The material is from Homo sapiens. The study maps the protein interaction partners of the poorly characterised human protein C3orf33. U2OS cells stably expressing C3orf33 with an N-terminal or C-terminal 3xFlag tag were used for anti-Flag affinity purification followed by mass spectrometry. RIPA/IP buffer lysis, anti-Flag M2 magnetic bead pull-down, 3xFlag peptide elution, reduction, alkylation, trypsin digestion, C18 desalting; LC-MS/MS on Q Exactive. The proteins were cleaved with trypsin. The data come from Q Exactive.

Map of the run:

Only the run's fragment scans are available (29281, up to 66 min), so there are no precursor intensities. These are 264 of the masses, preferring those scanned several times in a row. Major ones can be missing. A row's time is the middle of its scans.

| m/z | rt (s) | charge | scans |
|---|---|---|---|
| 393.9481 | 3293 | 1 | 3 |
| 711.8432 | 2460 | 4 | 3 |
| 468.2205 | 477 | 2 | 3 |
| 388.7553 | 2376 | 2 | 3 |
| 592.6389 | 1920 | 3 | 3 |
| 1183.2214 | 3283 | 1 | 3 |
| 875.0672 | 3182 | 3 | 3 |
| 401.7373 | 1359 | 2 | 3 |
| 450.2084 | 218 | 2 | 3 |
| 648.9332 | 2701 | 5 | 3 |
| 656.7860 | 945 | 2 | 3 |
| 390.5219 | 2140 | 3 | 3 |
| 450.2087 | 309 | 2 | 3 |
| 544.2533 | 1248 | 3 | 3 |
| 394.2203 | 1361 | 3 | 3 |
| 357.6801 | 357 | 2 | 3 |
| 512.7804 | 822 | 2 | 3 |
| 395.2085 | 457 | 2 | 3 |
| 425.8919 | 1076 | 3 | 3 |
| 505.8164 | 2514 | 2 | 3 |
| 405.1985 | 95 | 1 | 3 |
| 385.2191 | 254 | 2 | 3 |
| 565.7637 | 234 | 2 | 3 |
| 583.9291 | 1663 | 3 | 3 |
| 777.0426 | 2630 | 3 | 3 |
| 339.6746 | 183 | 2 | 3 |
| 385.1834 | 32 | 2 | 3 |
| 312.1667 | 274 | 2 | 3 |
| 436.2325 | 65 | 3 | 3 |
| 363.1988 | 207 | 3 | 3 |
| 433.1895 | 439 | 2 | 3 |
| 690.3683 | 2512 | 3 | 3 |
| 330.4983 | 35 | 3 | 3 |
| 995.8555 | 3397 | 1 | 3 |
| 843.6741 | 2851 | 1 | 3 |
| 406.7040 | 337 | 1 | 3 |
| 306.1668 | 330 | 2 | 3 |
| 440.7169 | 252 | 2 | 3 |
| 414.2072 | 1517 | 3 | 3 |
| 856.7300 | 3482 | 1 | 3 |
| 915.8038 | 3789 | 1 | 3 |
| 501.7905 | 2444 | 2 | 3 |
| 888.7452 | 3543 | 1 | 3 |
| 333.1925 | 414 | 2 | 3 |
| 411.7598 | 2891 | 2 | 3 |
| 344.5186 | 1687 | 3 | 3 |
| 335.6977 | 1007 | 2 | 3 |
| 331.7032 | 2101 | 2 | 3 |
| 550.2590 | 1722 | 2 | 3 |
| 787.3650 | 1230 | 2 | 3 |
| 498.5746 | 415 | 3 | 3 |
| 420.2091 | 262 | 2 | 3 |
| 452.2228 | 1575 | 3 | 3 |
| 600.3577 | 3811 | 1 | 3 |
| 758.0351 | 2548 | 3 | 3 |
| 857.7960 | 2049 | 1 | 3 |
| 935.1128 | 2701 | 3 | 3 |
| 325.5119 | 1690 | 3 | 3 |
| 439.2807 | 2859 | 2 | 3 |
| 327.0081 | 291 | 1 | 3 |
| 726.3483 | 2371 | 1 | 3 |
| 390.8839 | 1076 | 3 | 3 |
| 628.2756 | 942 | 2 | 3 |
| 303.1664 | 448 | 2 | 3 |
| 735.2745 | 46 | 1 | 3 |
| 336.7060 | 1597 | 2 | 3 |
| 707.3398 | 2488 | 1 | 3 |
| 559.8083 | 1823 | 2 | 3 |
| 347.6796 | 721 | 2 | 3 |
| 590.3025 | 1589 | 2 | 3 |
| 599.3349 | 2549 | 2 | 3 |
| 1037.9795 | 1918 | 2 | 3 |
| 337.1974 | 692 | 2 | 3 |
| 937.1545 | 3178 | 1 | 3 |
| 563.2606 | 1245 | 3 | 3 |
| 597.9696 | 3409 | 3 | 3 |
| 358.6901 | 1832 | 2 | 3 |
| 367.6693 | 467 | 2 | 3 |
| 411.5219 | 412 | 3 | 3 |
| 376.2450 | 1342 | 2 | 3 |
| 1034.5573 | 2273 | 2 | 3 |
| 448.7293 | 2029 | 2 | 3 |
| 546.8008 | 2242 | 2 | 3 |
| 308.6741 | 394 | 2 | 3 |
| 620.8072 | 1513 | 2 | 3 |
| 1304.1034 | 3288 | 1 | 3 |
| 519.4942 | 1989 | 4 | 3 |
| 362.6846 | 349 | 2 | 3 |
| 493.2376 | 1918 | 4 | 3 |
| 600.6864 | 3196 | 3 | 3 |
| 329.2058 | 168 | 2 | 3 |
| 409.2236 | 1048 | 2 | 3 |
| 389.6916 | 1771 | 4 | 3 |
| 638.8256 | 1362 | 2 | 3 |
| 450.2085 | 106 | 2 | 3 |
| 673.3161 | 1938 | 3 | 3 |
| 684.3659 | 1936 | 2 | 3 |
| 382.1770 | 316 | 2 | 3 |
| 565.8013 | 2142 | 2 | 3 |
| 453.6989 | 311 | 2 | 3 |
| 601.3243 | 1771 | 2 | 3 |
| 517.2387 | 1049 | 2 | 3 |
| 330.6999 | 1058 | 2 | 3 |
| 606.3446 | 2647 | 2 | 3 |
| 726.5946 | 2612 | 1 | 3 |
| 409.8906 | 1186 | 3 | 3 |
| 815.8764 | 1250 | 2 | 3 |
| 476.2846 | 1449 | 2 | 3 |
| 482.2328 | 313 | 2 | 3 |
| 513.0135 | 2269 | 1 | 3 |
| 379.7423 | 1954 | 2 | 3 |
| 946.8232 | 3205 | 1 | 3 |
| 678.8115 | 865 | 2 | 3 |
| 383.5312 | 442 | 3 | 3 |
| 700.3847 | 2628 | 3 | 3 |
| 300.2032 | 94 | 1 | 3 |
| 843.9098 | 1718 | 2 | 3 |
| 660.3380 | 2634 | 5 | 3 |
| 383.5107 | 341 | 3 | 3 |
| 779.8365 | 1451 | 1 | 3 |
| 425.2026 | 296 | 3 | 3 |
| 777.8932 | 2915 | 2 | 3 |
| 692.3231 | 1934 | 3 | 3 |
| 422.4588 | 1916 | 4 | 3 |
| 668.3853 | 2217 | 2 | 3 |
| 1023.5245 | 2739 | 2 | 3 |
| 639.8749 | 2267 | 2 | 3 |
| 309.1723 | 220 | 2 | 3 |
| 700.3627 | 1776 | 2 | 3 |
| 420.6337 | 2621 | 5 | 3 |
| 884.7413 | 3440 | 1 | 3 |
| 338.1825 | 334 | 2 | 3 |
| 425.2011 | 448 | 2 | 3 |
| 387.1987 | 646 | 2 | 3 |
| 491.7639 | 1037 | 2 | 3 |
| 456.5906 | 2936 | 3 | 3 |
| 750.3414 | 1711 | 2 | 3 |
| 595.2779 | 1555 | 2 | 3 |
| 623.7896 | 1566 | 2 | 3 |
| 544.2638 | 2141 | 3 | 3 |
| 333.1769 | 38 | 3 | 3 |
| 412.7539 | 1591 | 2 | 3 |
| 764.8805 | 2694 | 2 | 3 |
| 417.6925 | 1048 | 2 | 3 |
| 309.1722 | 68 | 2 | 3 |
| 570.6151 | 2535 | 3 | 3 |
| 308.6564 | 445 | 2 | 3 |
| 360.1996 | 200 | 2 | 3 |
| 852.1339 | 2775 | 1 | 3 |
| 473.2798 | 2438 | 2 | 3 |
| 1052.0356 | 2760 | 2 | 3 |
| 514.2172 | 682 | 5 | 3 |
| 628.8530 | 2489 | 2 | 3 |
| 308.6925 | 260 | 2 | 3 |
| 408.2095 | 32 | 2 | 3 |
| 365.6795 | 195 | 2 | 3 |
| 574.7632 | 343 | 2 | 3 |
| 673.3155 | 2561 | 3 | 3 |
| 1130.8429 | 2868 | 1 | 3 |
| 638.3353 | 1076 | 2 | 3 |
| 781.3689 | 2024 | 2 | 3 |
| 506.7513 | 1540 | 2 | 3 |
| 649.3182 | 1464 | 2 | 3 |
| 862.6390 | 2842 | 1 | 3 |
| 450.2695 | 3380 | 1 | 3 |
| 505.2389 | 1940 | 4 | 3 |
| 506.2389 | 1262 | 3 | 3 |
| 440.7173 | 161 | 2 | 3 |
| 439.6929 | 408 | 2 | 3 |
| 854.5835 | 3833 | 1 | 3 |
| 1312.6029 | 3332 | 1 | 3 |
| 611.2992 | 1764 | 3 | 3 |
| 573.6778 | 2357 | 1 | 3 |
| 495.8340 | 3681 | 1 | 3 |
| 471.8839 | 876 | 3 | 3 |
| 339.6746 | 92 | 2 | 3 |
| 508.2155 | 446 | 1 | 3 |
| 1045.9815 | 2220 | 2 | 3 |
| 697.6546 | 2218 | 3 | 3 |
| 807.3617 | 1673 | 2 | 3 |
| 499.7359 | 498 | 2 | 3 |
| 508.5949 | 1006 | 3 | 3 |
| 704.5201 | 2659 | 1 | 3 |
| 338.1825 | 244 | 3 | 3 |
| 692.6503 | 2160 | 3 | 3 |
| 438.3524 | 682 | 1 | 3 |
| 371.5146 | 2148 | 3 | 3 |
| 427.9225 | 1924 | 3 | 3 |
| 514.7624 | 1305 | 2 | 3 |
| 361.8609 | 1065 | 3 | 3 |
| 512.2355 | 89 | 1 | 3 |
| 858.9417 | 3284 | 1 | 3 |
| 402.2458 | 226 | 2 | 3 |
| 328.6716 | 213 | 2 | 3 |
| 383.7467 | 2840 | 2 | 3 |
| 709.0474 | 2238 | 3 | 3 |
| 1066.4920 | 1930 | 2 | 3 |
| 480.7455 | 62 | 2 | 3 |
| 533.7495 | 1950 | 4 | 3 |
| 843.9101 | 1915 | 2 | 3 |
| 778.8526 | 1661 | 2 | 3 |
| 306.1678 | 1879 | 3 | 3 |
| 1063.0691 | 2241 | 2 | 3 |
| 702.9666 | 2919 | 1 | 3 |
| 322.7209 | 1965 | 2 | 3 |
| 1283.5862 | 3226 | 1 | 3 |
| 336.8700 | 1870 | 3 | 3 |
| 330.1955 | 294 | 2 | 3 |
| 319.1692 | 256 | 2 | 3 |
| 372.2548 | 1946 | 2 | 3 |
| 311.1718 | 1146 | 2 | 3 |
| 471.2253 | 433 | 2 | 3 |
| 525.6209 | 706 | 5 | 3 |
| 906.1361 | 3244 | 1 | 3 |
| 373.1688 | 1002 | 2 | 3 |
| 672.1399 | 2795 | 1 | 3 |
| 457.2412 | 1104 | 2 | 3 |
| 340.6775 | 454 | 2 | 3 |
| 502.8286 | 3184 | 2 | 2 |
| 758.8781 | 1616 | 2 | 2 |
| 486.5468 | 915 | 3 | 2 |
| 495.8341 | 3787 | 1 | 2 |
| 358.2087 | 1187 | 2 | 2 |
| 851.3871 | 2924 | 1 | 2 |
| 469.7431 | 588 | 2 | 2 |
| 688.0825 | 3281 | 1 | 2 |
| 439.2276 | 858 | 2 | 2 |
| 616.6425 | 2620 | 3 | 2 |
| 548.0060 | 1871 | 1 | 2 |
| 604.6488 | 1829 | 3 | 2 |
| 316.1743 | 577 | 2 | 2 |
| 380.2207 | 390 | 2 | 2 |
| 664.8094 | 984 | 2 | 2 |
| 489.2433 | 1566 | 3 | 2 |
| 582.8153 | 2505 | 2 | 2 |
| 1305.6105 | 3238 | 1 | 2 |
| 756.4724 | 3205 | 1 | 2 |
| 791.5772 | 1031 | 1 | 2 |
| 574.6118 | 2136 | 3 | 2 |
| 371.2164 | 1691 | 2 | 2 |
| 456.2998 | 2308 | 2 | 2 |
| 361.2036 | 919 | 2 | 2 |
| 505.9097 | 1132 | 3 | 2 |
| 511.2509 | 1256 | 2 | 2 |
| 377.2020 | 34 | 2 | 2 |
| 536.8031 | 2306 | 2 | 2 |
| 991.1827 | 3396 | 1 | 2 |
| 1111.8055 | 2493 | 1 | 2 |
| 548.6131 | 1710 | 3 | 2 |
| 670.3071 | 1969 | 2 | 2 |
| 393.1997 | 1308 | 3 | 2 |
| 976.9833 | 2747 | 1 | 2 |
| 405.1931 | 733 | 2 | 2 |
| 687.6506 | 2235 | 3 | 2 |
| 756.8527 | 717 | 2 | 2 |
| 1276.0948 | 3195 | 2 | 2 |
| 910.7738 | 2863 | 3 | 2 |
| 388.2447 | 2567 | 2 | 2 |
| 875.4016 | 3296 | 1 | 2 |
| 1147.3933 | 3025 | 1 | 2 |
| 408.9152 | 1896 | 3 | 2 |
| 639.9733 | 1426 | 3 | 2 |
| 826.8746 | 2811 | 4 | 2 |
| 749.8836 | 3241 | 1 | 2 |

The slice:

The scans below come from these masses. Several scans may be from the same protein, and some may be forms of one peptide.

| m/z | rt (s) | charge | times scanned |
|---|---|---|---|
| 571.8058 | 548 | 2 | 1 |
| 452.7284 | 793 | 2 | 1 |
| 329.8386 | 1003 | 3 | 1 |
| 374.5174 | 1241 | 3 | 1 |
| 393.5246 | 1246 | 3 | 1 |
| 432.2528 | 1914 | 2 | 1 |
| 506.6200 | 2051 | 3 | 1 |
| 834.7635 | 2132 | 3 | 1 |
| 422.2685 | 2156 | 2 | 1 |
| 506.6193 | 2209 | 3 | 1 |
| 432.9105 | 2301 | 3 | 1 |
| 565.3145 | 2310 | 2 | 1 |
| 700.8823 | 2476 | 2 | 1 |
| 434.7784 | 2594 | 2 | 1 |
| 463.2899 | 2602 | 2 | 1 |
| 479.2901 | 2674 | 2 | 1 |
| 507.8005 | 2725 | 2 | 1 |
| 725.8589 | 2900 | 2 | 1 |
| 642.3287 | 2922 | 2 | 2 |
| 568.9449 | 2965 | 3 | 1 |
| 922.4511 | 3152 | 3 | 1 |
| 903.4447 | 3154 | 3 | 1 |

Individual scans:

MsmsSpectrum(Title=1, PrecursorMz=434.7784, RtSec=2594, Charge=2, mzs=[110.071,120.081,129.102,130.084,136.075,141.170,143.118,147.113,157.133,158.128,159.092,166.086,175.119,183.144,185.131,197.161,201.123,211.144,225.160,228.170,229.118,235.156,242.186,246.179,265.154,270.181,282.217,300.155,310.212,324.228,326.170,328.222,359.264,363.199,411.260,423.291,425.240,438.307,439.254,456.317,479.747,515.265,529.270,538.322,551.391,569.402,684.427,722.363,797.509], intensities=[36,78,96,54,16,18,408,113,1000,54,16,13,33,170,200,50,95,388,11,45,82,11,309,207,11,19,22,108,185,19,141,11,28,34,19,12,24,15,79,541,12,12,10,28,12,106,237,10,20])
Fragment annotation: 129.10 (y1-H2O) | 130.08 (y1-NH3) | 147.11 (y1) | 157.13 (a2) | 185.13 (b2) | 201.12 (internal LD-CO) | 211.14 (internal IP) | 228.17 (y2-H2O) | 229.12 (internal LD) | 246.18 (y2) | 300.16 (b3) | 310.21 (internal PLV) | 324.23 (internal IPL) | 326.17 (internal DIP) | 359.26 (y3) | 438.31 (y4-H2O) | 439.25 (internal LDIP) | 456.32 (y4) | 569.40 (y5) | 684.43 (y6) | 797.51 (y7)
Rank 1: ALDIPLVK
Confidence: very high, 99%

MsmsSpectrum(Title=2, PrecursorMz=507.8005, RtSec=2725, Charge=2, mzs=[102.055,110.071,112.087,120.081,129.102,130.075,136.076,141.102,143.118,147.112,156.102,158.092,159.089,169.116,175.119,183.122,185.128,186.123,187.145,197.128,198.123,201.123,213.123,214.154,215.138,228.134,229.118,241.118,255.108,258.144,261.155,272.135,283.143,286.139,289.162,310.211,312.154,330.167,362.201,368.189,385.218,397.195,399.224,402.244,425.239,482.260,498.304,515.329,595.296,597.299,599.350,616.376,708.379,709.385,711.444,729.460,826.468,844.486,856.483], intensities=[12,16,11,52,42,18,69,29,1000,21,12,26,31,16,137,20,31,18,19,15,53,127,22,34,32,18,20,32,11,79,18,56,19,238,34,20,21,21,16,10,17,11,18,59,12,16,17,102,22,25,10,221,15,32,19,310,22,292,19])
Fragment annotation: 112.09 (imm R-NH3) | 143.12 (a1) | 158.09 (y1-NH3) | 175.12 (y1) | 187.15 (internal LT-CO) | 197.13 (internal LT-H2O) | 201.12 (internal DL-CO) | 215.14 (internal LT) | 228.13 (internal LN) | 229.12 (internal DL) | 258.14 (a2) | 272.14 (y2-NH3) | 286.14 (b2) | 289.16 (y2) | 312.15 (internal DLT-H2O) | 330.17 (internal DLT) | 385.22 (y3-NH3) | 399.22 (b3) | 402.24 (y3) | 482.26 (b4-H2O) | 498.30 (y4-NH3) | 515.33 (y4) | 599.35 (y5-NH3) | 616.38 (y5) | 711.44 (y6-H2O) | 729.46 (y6) | 826.47 (y7-H2O) | 844.49 (y7)
Rank 1: [Carbamidomethyl]-IDLTLLNR
Confidence: high, 85%
Alternatives: another sequence or form, very low, 15%

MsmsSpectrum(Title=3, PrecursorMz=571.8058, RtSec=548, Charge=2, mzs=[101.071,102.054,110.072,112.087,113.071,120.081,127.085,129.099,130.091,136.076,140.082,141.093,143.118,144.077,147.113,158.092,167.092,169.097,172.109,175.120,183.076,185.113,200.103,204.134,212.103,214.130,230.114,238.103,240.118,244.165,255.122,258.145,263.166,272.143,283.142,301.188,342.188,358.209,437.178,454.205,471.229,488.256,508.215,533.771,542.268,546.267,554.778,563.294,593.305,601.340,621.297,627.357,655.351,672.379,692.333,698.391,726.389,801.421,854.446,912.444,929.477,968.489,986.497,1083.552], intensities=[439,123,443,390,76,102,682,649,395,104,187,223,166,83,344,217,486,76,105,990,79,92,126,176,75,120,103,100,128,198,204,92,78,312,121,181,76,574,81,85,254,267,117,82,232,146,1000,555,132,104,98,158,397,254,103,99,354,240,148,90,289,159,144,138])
Fragment annotation: 101.07 (imm Q) | 102.05 (imm E) | 112.09 (imm R-NH3) | 158.09 (y1-NH3) | 175.12 (y1) | 214.13 (b1) | 342.19 (b2) | 454.21 (b3-NH3) | 471.23 (b3) | 488.26 (y4) | 542.27 (b4) | 563.29 (p-NH3++) | 601.34 (y5) | 627.36 (a5) | 655.35 (b5) | 672.38 (y6) | 698.39 (a6) | 726.39 (b6) | 801.42 (y7) | 854.45 (b7) | 912.44 (y8-NH3) | 929.48 (y8) | 968.49 (b8)
Rank 1: [Carbamidomethyl]-RQEAIAQNR
Confidence: moderate, 70%
Alternatives: another sequence or form, very low, 30%

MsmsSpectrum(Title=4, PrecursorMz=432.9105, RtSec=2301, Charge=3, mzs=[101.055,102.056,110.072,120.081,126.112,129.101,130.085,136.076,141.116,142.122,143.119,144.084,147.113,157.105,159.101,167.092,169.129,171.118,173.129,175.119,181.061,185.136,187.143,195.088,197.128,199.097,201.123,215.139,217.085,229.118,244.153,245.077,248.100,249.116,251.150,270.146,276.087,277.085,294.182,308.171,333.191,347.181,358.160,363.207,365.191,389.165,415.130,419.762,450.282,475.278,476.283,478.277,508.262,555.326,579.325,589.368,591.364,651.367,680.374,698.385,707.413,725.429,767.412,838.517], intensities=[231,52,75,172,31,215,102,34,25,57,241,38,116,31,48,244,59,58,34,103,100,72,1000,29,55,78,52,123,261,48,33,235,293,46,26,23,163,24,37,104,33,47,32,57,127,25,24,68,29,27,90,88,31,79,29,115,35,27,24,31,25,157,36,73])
Fragment annotation: 102.06 (imm E) | 110.07 (imm H) | 129.10 (y1-H2O) | 130.09 (y1-NH3) | 147.11 (y1) | 187.14 (a2) | 197.13 (b2-H2O) | 215.14 (b2) | 358.16 (internal LDE) | 365.19 (internal GIH[Carbamidomethyl]) | 419.76 (y7++) | 475.28 (y8-H2O++) | 478.28 (internal LGIH[Carbamidomethyl]) | 555.33 (y4) | 707.41 (y6-H2O) | 725.43 (y6) | 838.52 (y7)
Rank 1: TLDELGIH[Carbamidomethyl]LTK
Confidence: moderate, 70%
Alternatives: another sequence or form, very low, 30%

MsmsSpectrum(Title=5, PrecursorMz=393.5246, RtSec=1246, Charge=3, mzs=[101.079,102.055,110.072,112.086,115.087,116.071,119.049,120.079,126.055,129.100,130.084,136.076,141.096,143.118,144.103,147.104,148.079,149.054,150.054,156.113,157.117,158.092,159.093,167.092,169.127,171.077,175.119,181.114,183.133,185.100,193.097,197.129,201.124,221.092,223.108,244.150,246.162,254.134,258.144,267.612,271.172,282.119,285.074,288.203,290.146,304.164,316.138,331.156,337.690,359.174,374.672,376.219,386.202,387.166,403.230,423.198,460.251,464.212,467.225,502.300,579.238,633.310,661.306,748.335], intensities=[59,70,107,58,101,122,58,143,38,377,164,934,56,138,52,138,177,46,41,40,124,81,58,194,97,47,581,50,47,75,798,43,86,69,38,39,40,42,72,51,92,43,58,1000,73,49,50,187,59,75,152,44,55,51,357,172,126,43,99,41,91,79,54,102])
Fragment annotation: 102.06 (imm E) | 110.07 (imm H) | 112.09 (imm R-NH3) | 136.08 (imm Y) | 158.09 (y1-NH3) | 175.12 (y1) | 193.10 (a2) | 221.09 (b2) | 304.16 (y2) | 331.16 (y4++) | 374.67 (y5++) | 423.20 (y6++) | 467.23 (y3) | 661.31 (y4) | 748.34 (y5)
Rank 1: GYLPSH[Carbamidomethyl]YER
Confidence: high, 90%

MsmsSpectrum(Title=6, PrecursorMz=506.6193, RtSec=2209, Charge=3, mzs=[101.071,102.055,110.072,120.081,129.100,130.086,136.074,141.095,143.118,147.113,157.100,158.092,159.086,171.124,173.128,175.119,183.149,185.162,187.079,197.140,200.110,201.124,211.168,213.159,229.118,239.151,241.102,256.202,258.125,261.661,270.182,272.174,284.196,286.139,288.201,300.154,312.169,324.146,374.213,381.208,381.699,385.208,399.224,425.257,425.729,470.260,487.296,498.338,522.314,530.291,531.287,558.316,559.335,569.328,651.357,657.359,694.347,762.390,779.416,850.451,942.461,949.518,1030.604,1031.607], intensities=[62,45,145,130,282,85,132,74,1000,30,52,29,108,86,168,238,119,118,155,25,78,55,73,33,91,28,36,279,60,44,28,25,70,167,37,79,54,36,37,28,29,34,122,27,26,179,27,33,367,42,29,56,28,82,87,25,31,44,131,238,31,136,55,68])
Fragment annotation: 101.07 (imm Q) | 102.06 (imm E) | 110.07 (imm H) | 143.12 (a1) | 158.09 (y1-NH3) | 175.12 (y1) | 201.12 (internal LD-CO) | 229.12 (internal LD) | 256.20 (a2) | 261.66 (y4++) | 270.18 (internal AVV) | 284.20 (b2) | 286.14 (internal DAV) | 300.15 (internal LDA) | 381.21 (b3-H2O) | 381.70 (y6-NH3++) | 385.21 (internal DAVV) | 399.22 (b3) | 425.26 (y3) | 425.73 (y7++) | 470.26 (b4) | 522.31 (y4) | 569.33 (b5) | 651.36 (y5) | 762.39 (y6-NH3) | 779.42 (y6) | 850.45 (y7) | 949.52 (y8)
Rank 1: [Carbamidomethyl]-ILDAVVAQEPLHR
Confidence: moderate, 75%
Alternatives: another sequence or form, very low, 25%

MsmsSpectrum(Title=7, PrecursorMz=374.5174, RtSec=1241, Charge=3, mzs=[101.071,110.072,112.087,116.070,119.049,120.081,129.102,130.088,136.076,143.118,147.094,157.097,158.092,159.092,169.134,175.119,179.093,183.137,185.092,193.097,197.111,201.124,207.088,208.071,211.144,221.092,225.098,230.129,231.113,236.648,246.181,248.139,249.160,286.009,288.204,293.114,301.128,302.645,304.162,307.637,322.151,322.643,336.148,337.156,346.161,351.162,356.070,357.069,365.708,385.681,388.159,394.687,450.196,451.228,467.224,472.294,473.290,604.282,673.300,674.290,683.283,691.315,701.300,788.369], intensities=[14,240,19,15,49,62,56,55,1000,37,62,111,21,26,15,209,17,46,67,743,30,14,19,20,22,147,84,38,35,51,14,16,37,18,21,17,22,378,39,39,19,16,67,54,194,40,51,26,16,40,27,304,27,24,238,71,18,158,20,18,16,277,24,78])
Against scan 5, the neutral mass is about 57.02 Da lighter. Recurring here: scan 5's b2, y1, y2 and y3. Shifted by that mass, divided by the ion's charge: that scan's y4 to 604.28, y4++ to 302.65, y5 to 691.32, y5++ to 346.16, y6++ to 394.69.
Fragment annotation: 110.07 (imm H) | 112.09 (imm R-NH3) | 136.08 (imm Y) | 157.10 (internal PS-CO) | 158.09 (y1-NH3) | 175.12 (y1) | 185.09 (internal PS) | 193.10 (a2) | 207.09 (internal SH-H2O) | 211.14 (internal LP) | 221.09 (b2) | 225.10 (internal SH) | 293.11 (internal YE) | 301.13 (internal HY) | 302.65 (y4++) | 304.16 (y2) | 322.15 (internal PSH) | 337.16 (y5-H2O++) | 346.16 (y5++) | 385.68 (y6-H2O++) | 388.16 (internal SHY) | 394.69 (y6++) | 450.20 (y3-NH3) | 451.23 (y7++) | 467.22 (y3) | 604.28 (y4) | 673.30 (y5-H2O) | 674.29 (y5-NH3) | 691.32 (y5) | 788.37 (y6)
Rank 1: GYLPSHYER
Confidence: very high, 99%

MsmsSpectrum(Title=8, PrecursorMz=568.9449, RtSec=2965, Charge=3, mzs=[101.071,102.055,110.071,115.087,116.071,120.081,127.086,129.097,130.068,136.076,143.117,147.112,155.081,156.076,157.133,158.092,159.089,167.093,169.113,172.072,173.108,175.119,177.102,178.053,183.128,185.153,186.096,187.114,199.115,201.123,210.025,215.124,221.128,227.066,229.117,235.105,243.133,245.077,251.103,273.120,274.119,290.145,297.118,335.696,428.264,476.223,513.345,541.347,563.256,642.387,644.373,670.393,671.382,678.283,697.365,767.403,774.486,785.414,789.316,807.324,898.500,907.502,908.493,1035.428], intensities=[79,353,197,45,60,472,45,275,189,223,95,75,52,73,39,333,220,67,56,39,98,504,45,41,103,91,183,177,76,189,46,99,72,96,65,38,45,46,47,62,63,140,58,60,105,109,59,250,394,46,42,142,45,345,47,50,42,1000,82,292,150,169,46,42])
Fragment annotation: 102.06 (imm E) | 158.09 (y1-NH3) | 159.09 (imm W) | 175.12 (y1) | 201.12 (internal DL-CO) | 227.07 (internal ED-H2O) | 229.12 (internal DL) | 243.13 (internal LE) | 245.08 (internal ED) | 273.12 (y2-NH3) | 274.12 (internal SW) | 290.15 (y2) | 335.70 (b5++) | 428.26 (b3) | 476.22 (y3) | 541.35 (b4) | 563.26 (y4) | 670.39 (b5) | 678.28 (y5) | 767.40 (b6-H2O) | 785.41 (b6) | 789.32 (y6-H2O) | 807.32 (y6) | 898.50 (b7) | 1035.43 (y8)
Rank 1: [Carbamidomethyl]-RLTLEDLEDSWDR
Confidence: moderate, 70%
Alternatives: another sequence or form, very low, 30%

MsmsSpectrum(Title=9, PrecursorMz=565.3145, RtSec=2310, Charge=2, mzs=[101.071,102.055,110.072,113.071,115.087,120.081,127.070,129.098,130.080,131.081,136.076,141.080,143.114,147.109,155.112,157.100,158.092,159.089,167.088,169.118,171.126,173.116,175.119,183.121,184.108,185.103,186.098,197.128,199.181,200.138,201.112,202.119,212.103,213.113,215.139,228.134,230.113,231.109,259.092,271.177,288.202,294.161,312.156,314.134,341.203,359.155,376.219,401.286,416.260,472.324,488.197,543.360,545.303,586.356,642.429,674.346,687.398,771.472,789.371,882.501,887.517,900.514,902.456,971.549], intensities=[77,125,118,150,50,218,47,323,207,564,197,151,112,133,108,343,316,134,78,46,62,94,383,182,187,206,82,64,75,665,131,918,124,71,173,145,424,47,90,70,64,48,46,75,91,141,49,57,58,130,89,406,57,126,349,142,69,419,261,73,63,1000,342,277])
Fragment annotation: 102.06 (imm E) | 131.08 (a1) | 158.09 (y1-NH3) | 175.12 (y1) | 202.12 (a2) | 212.10 (b2-H2O) | 230.11 (b2) | 259.09 (internal EE) | 271.18 (y2-NH3) | 288.20 (y2) | 359.16 (b3) | 401.29 (y3) | 472.32 (y4) | 488.20 (b4) | 543.36 (y5) | 642.43 (y6) | 771.47 (y7) | 882.50 (y8-H2O) | 900.51 (y8) | 971.55 (y9)
Rank 1: [Carbamidomethyl]-TAEEVAALIR
Confidence: high, 85%
Alternatives: another sequence or form, very low, 15%

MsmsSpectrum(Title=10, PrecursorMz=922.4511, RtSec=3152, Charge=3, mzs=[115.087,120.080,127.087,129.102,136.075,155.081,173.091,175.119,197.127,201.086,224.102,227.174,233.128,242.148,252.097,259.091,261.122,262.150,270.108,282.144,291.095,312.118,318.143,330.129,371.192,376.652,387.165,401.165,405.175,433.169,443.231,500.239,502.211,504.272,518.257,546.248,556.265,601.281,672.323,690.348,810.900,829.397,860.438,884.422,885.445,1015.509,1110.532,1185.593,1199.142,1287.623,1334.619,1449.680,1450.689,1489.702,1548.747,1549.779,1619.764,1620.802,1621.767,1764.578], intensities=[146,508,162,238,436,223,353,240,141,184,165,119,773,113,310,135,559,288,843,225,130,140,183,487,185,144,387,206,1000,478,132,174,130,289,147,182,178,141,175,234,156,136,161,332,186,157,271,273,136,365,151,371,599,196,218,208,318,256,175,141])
Fragment annotation: 136.08 (imm Y) | 175.12 (y1) | 242.15 (internal AVA) | 252.10 (b3-H2O) | 262.15 (y2) | 270.11 (b3) | 312.12 (internal AEE-H2O) | 318.14 (internal GPY) | 330.13 (internal AEE) | 371.19 (internal EAVA) | 401.17 (internal AEEA) | 405.18 (a4) | 433.17 (b4) | 504.27 (y4) | 518.26 (a5) | 546.25 (b5) | 690.35 (y5) | 884.42 (y6) | 1015.51 (y17-H2O++) | 1110.53 (y19++) | 1185.59 (y9) | 1449.68 (y11) | 1450.69 (y11 13C) | 1548.75 (y12)
Rank 1: DGPYITAEEAVAVYTTTVH[Carbamidomethyl]WLESR
Confidence: low, 40%
Alternatives: another sequence or form, low, 60%

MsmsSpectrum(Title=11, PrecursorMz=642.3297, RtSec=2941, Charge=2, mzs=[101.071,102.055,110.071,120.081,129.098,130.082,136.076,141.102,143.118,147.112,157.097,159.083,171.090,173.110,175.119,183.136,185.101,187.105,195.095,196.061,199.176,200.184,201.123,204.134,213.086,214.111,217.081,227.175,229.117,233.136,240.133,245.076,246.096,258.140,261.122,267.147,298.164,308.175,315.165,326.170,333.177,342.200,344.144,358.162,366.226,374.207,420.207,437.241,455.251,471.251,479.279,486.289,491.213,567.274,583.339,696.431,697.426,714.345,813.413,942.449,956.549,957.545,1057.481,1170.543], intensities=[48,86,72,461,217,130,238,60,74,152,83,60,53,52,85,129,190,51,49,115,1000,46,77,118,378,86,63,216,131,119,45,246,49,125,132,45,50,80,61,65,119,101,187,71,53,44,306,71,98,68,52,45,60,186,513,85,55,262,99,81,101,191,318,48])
Fragment annotation: 102.06 (imm E) | 120.08 (imm F) | 147.11 (y1) | 227.18 (b2) | 315.17 (y2-H2O) | 333.18 (y2) | 342.20 (b3) | 344.14 (internal DEV) | 358.16 (internal LDE) | 420.21 (y3) | 491.21 (internal DEVF) | 567.27 (y4) | 714.35 (y5) | 813.41 (y6) | 942.45 (y7) | 1057.48 (y8)
Rank 1: LLDEVFFSE[Carbamidomethyl]K
Confidence: moderate, 75%
Alternatives: another sequence or form, very low, 25%

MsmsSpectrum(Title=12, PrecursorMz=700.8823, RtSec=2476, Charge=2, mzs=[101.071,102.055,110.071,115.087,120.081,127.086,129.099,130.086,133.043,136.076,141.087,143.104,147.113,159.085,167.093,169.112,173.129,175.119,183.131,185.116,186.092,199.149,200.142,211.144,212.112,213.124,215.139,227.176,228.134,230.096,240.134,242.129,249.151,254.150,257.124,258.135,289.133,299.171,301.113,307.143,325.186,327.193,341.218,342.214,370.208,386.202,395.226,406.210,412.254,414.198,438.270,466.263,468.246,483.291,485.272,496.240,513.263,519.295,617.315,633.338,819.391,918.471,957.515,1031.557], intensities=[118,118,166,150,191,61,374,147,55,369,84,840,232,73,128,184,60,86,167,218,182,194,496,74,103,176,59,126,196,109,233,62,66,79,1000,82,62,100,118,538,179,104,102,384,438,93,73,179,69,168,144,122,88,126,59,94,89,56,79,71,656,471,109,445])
Fragment annotation: 102.06 (imm E) | 115.09 (a2) | 130.09 (y1-NH3) | 133.04 (imm C(cam)) | 147.11 (y1) | 257.12 (b3) | 289.13 (y2-H2O) | 299.17 (internal ANI) | 301.11 (internal GEN) | 307.14 (y2) | 341.22 (internal NIL) | 342.21 (a4) | 370.21 (b4) | 406.21 (y3) | 412.25 (internal ANIL) | 414.20 (internal GENL) | 466.26 (b5-NH3) | 483.29 (b5) | 519.30 (y4) | 633.34 (y5) | 918.47 (y8) | 1031.56 (y9)
Rank 1: AANILVGENLVC[Carbamidomethyl]K
Confidence: very high, 99%

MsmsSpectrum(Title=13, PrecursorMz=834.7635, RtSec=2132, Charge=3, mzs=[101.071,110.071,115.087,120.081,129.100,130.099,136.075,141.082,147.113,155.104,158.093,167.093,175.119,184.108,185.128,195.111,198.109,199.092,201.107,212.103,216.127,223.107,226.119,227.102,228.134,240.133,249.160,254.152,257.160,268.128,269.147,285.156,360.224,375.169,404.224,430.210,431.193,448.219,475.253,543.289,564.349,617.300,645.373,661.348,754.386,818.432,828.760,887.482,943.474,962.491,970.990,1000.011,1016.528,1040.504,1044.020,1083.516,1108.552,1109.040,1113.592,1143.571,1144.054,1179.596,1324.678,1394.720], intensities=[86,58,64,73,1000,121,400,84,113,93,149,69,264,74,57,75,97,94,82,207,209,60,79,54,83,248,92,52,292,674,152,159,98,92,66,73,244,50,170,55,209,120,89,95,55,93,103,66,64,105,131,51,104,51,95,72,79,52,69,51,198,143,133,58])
Fragment annotation: -
Rank 1: unassigned

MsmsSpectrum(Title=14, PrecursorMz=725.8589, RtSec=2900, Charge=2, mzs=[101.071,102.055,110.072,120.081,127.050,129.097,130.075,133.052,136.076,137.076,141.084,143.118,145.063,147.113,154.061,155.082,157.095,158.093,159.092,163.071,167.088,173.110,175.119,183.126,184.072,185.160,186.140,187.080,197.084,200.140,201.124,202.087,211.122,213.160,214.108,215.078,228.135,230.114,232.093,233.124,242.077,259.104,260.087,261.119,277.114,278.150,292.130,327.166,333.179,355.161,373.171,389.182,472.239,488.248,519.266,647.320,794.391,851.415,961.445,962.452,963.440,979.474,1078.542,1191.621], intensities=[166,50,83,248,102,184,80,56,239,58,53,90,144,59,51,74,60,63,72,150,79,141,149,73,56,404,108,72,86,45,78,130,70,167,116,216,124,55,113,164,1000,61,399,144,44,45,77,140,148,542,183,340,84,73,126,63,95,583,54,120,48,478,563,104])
Fragment annotation: 101.07 (imm Q) | 120.08 (imm F) | 145.06 (a1) | 158.09 (y1-NH3) | 159.09 (imm W) | 175.12 (y1) | 200.14 (internal VQ-CO) | 201.12 (internal SI) | 213.16 (internal IV) | 228.14 (internal VQ) | 232.09 (a2) | 242.08 (b2-H2O) | 260.09 (b2) | 355.16 (b3-H2O) | 373.17 (b3) | 472.24 (b4) | 519.27 (y4) | 647.32 (y5) | 794.39 (y6) | 851.42 (y7) | 962.45 (y8-NH3) | 979.47 (y8) | 1078.54 (y9) | 1191.62 (y10)
Rank 1: [Carbamidomethyl]-DSIVQGFQWGTR
Confidence: low, 60%
Alternatives: D[Carbamidomethyl]SIVQGFQWGTR, very low, 10%; another sequence or form, very low, 30%
Positional isomers that this scan does not fully resolve.

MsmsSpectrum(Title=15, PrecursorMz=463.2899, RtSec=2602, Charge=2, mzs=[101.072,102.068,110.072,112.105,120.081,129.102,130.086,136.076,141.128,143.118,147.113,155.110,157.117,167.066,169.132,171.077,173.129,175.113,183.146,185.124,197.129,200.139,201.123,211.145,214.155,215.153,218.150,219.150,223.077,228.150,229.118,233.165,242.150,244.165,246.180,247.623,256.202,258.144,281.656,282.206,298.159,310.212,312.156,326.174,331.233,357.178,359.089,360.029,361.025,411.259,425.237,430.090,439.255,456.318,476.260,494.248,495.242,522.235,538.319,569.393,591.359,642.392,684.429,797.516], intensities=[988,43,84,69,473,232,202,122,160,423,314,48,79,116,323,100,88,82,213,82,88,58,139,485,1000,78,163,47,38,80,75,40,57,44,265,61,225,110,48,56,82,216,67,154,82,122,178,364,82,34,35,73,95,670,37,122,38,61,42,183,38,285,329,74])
Relative to scan 1, this peptide measures about 57.02 Da heavier. The peaks in common include scan 1's y1, y2, y4, y6 and y7. Moved by the same mass: that scan's b2 to 242.15, b3 to 357.18.
Fragment annotation: 101.07 (a1) | 129.10 (y1-H2O) | 130.09 (y1-NH3) | 147.11 (y1) | 214.16 (a2) | 242.15 (b2) | 246.18 (y2) | 310.21 (internal PLV) | 357.18 (b3) | 439.26 (internal LDIP) | 456.32 (y4) | 684.43 (y6) | 797.52 (y7)
Rank 1: [Carbamidomethyl]-ALDIPLVK
Confidence: high, 90%

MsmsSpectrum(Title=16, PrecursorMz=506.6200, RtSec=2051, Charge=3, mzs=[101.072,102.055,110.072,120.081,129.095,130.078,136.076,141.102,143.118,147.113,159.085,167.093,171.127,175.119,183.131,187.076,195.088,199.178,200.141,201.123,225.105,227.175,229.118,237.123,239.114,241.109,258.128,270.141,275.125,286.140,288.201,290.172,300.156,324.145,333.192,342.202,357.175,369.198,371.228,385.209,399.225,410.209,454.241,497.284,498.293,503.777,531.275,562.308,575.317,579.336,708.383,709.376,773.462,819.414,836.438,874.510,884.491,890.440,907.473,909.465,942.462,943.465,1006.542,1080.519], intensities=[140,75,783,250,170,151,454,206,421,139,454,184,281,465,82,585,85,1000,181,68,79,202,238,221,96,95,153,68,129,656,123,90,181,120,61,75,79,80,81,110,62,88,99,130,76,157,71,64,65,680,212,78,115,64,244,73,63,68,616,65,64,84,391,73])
Fragment annotation: 101.07 (imm Q) | 102.06 (imm E) | 110.07 (imm H) | 175.12 (y1) | 199.18 (a2) | 201.12 (internal LD-CO) | 227.18 (b2) | 229.12 (internal LD) | 286.14 (internal DAV) | 290.17 (y4++) | 300.16 (internal LDA) | 342.20 (b3) | 369.20 (y2) | 385.21 (internal DAVV) | 399.23 (internal LDAV) | 410.21 (y6-NH3++) | 454.24 (y7++) | 503.78 (y8++) | 562.31 (y4-NH3) | 579.34 (y4) | 708.38 (y5) | 819.41 (y6-NH3) | 836.44 (y6) | 890.44 (y7-NH3) | 907.47 (y7) | 1006.54 (y8)
Rank 1: ILDAVVAQEPLH[Carbamidomethyl]R
Confidence: high, 90%

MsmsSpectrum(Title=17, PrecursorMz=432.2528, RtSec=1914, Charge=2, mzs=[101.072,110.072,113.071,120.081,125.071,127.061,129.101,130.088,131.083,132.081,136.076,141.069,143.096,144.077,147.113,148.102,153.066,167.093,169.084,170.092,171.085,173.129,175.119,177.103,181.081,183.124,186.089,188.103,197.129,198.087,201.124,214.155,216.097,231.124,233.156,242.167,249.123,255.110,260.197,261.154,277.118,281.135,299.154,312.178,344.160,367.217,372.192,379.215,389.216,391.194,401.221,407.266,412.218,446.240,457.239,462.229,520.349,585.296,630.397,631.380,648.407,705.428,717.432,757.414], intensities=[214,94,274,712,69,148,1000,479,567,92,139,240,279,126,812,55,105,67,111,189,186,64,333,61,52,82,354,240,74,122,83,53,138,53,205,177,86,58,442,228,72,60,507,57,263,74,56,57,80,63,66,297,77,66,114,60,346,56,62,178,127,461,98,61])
Fragment annotation: 101.07 (imm Q) | 120.08 (imm F) | 129.10 (y1-H2O) | 130.09 (y1-NH3) | 131.08 (a1) | 147.11 (y1) | 188.10 (a2) | 198.09 (b2-H2O) | 216.10 (b2) | 260.20 (y2) | 344.16 (b3) | 389.22 (internal QLF) | 407.27 (y3) | 446.24 (internal GQLF) | 457.24 (b4) | 520.35 (y4) | 631.38 (y5-NH3) | 648.41 (y5) | 705.43 (y6)
Rank 1: [Carbamidomethyl]-TGQLFLK
Confidence: high, 90%

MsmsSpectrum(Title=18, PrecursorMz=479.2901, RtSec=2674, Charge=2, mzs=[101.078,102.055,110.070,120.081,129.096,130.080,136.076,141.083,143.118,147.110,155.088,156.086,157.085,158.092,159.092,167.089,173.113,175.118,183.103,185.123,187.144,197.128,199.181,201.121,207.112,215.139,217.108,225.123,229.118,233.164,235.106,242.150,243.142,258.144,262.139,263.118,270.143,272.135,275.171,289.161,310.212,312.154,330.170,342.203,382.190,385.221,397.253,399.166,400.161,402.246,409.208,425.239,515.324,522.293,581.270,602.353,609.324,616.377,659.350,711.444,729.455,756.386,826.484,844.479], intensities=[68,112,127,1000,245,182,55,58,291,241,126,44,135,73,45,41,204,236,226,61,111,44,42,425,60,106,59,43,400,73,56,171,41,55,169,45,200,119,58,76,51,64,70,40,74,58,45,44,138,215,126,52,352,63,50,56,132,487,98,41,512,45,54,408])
Compared with scan 2, the neutral mass is about 57.02 Da lighter. Shared peaks include scan 2's y1, y2, y3, y4, y5, y6 and y7. Moved by the same mass: scan 2's b2 to 229.12, b3 to 342.20.
Fragment annotation: 158.09 (y1-NH3) | 175.12 (y1) | 201.12 (a2) | 229.12 (b2) | 272.14 (y2-NH3) | 289.16 (y2) | 342.20 (b3) | 385.22 (y3-NH3) | 402.25 (y3) | 425.24 (b4-H2O) | 515.32 (y4) | 616.38 (y5) | 711.44 (y6-H2O) | 729.46 (y6) | 826.48 (y7-H2O) | 844.48 (y7)
Rank 1: IDLTLLNR
Confidence: very high, 99%
Probable co-eluting peptide: EAFSLFDK [z=2] - 262.14 (y2) | 409.21 (y3) | 522.29 (y4) | 609.32 (y5) | 756.39 (y6)

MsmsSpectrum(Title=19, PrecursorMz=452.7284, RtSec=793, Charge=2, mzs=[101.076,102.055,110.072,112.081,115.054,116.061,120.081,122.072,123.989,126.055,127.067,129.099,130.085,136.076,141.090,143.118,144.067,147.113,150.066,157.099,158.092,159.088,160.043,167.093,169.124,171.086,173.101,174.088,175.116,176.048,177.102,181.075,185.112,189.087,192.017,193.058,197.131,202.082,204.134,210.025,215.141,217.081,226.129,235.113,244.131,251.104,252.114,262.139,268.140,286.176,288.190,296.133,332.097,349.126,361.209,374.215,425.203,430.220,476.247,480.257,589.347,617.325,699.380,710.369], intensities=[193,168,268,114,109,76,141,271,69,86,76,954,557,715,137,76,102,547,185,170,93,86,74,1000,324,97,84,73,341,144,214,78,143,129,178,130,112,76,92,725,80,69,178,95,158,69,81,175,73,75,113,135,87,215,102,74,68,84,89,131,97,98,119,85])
Fragment annotation: 110.07 (imm H) | 130.09 (y1-NH3) | 136.08 (imm Y) | 147.11 (y1) | 167.09 (a1) | 244.13 (y2-H2O) | 262.14 (y2) | 268.14 (a2) | 286.18 (internal TLA) | 296.13 (b2) | 425.20 (y3) | 480.26 (b4) | 710.37 (y6)
Rank 1: H[Carbamidomethyl]TLAYDK
Confidence: low, 55%
Alternatives: [Carbamidomethyl]-HTLAYDK, very low, 35%
Positional isomers that this scan does not fully resolve.

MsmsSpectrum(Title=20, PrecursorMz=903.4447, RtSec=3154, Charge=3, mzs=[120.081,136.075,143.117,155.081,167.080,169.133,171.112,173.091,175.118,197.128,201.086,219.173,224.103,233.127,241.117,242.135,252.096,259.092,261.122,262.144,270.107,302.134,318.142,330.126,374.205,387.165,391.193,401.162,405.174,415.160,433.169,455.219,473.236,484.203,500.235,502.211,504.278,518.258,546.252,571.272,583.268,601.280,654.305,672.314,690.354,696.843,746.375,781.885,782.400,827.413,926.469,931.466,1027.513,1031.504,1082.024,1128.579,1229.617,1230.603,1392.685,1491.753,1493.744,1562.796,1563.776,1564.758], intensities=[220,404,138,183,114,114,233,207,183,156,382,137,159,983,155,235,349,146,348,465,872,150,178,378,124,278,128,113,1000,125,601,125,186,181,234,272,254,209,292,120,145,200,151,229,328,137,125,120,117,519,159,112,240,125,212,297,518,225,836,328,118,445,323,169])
Fragment annotation: 136.08 (imm Y) | 143.12 (internal AV-CO) | 155.08 (internal GP) | 171.11 (internal AV) | 173.09 (internal TA) | 175.12 (y1) | 201.09 (internal AE) | 233.13 (internal PY-CO) | 252.10 (b3-H2O) | 259.09 (internal EE) | 261.12 (internal PY) | 262.14 (y2) | 270.11 (b3) | 302.13 (internal TAE) | 318.14 (internal GPY) | 330.13 (internal AEE) | 374.21 (internal PYI) | 391.19 (y3) | 401.16 (internal AEEA) | 405.17 (a4) | 415.16 (b4-H2O) | 433.17 (b4) | 504.28 (y4) | 518.26 (a5) | 546.25 (b5) | 690.35 (y5) | 696.84 (y11++) | 746.38 (y12++) | 781.89 (y13++) | 827.41 (y6) | 926.47 (y7) | 931.47 (y16++) | 1027.51 (y8) | 1031.50 (y18++) | 1082.02 (y19++) | 1128.58 (y9) | 1229.62 (y10) | 1392.69 (y11) | 1491.75 (y12) | 1562.80 (y13)
Rank 1: DGPYITAEEAVAVYTTTVHWLESR
Confidence: very high, 99%

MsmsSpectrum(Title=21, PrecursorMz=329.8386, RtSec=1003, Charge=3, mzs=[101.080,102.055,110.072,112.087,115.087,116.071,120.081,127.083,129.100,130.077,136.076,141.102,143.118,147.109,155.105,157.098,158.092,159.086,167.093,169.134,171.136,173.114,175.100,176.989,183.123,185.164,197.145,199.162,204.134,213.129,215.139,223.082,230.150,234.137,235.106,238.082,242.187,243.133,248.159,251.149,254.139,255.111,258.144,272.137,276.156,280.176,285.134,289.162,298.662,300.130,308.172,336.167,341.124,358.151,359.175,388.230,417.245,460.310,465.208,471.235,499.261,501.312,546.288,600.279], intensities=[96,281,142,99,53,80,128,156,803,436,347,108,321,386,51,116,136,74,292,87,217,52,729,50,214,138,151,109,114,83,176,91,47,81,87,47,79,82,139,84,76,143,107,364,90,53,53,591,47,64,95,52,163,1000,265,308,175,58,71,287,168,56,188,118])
Fragment annotation: 102.06 (imm E) | 110.07 (imm H) | 112.09 (imm R-NH3) | 136.08 (imm Y) | 158.09 (y1-NH3) | 272.14 (y2-NH3) | 289.16 (y2) | 358.15 (b2) | 388.23 (y3) | 471.24 (b3) | 499.26 (y4-H2O) | 600.28 (b4)
Rank 1: YH[Carbamidomethyl]IEVNR
Confidence: very low, 25%
Alternatives: [Carbamidomethyl]-YHIEVNR, very low, 20%; another sequence or form, low, 55%
Positional isomers that this scan does not fully resolve.

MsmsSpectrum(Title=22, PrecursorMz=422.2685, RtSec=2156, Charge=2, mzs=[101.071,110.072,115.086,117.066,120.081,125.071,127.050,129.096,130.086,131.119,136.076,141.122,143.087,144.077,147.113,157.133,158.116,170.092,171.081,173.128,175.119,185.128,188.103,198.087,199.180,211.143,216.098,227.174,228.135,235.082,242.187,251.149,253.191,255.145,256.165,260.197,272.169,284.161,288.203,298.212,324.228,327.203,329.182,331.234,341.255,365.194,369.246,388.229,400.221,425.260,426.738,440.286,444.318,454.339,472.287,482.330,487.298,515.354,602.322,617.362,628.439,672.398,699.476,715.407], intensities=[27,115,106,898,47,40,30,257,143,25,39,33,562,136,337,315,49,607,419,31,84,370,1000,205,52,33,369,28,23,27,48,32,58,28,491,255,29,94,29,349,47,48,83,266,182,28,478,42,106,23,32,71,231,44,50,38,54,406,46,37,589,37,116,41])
Fragment annotation: 117.07 (a1) | 130.09 (y1-NH3) | 147.11 (y1) | 157.13 (internal AL-CO) | 185.13 (internal AL) | 188.10 (a2) | 198.09 (b2-H2O) | 216.10 (b2) | 242.19 (y2-H2O) | 256.17 (internal ALA) | 260.20 (y2) | 298.21 (internal LAL) | 329.18 (b3) | 331.23 (y3) | 400.22 (b4) | 444.32 (y4) | 515.35 (y5) | 628.44 (y6) | 699.48 (y7)
Rank 1: [Carbamidomethyl]-SALALAIK
Confidence: high, 85%
Alternatives: another sequence or form, very low, 15%

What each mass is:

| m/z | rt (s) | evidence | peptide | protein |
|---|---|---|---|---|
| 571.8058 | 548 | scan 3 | [Carbamidomethyl]-RQEAIAQNR (uncertain) | PRPF8, if the peptide is right |
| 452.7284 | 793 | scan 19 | H[Carbamidomethyl]TLAYDK (site uncertain) | PRPF8 |
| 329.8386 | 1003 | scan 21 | YH[Carbamidomethyl]IEVNR (only a guess) | EFTUD2, if the peptide is right |
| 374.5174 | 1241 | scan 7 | GYLPSHYER | PRPF8 |
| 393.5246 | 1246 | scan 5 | GYLPSH[Carbamidomethyl]YER | PRPF8 |
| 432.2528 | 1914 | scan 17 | [Carbamidomethyl]-TGQLFLK | PRPF8 |
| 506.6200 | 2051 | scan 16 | ILDAVVAQEPLH[Carbamidomethyl]R | EFTUD2 |
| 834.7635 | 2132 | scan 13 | unlabelled | - |
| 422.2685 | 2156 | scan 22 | [Carbamidomethyl]-SALALAIK | PSMA4 |
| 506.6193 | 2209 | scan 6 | [Carbamidomethyl]-ILDAVVAQEPLHR (uncertain) | EFTUD2, if the peptide is right |
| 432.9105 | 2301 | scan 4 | TLDELGIH[Carbamidomethyl]LTK (uncertain) | EFTUD2, if the peptide is right |
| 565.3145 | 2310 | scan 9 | [Carbamidomethyl]-TAEEVAALIR | PRPF8 |
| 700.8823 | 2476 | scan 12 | AANILVGENLVC[Carbamidomethyl]K | YES1 (or a close relative) |
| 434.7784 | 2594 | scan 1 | ALDIPLVK | PRPF8 |
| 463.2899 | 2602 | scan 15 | [Carbamidomethyl]-ALDIPLVK | PRPF8 |
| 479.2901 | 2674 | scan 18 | IDLTLLNR | PRPF8 |
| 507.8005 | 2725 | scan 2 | [Carbamidomethyl]-IDLTLLNR | PRPF8 |
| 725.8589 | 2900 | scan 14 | [Carbamidomethyl]-DSIVQGFQWGTR (uncertain) | EFTUD2, if the peptide is right |
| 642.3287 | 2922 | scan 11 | LLDEVFFSE[Carbamidomethyl]K (uncertain) | PSMA4, if the peptide is right |
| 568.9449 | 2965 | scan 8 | [Carbamidomethyl]-RLTLEDLEDSWDR (uncertain) | PRPF8, if the peptide is right |
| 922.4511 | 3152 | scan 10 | DGPYITAEEAVAVYTTTVH[Carbamidomethyl]WLESR (only a guess) | PRPF8, if the peptide is right |
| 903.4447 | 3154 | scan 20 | DGPYITAEEAVAVYTTTVHWLESR | PRPF8 |

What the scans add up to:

- Scans 1, 2, 5, 7, 9, 15, 17, 18, 19 and 20: 7 peptides of Pre-mRNA-processing-splicing factor 8 (PRPF8, Q6P2Q9). These scans cover residues 421-428, 797-820, 988-995, 1428-1434, 1814-1820, 1841-1850 and 2250-2258 of its 2335 residues. Scans 3, 8 and 10 may belong here too.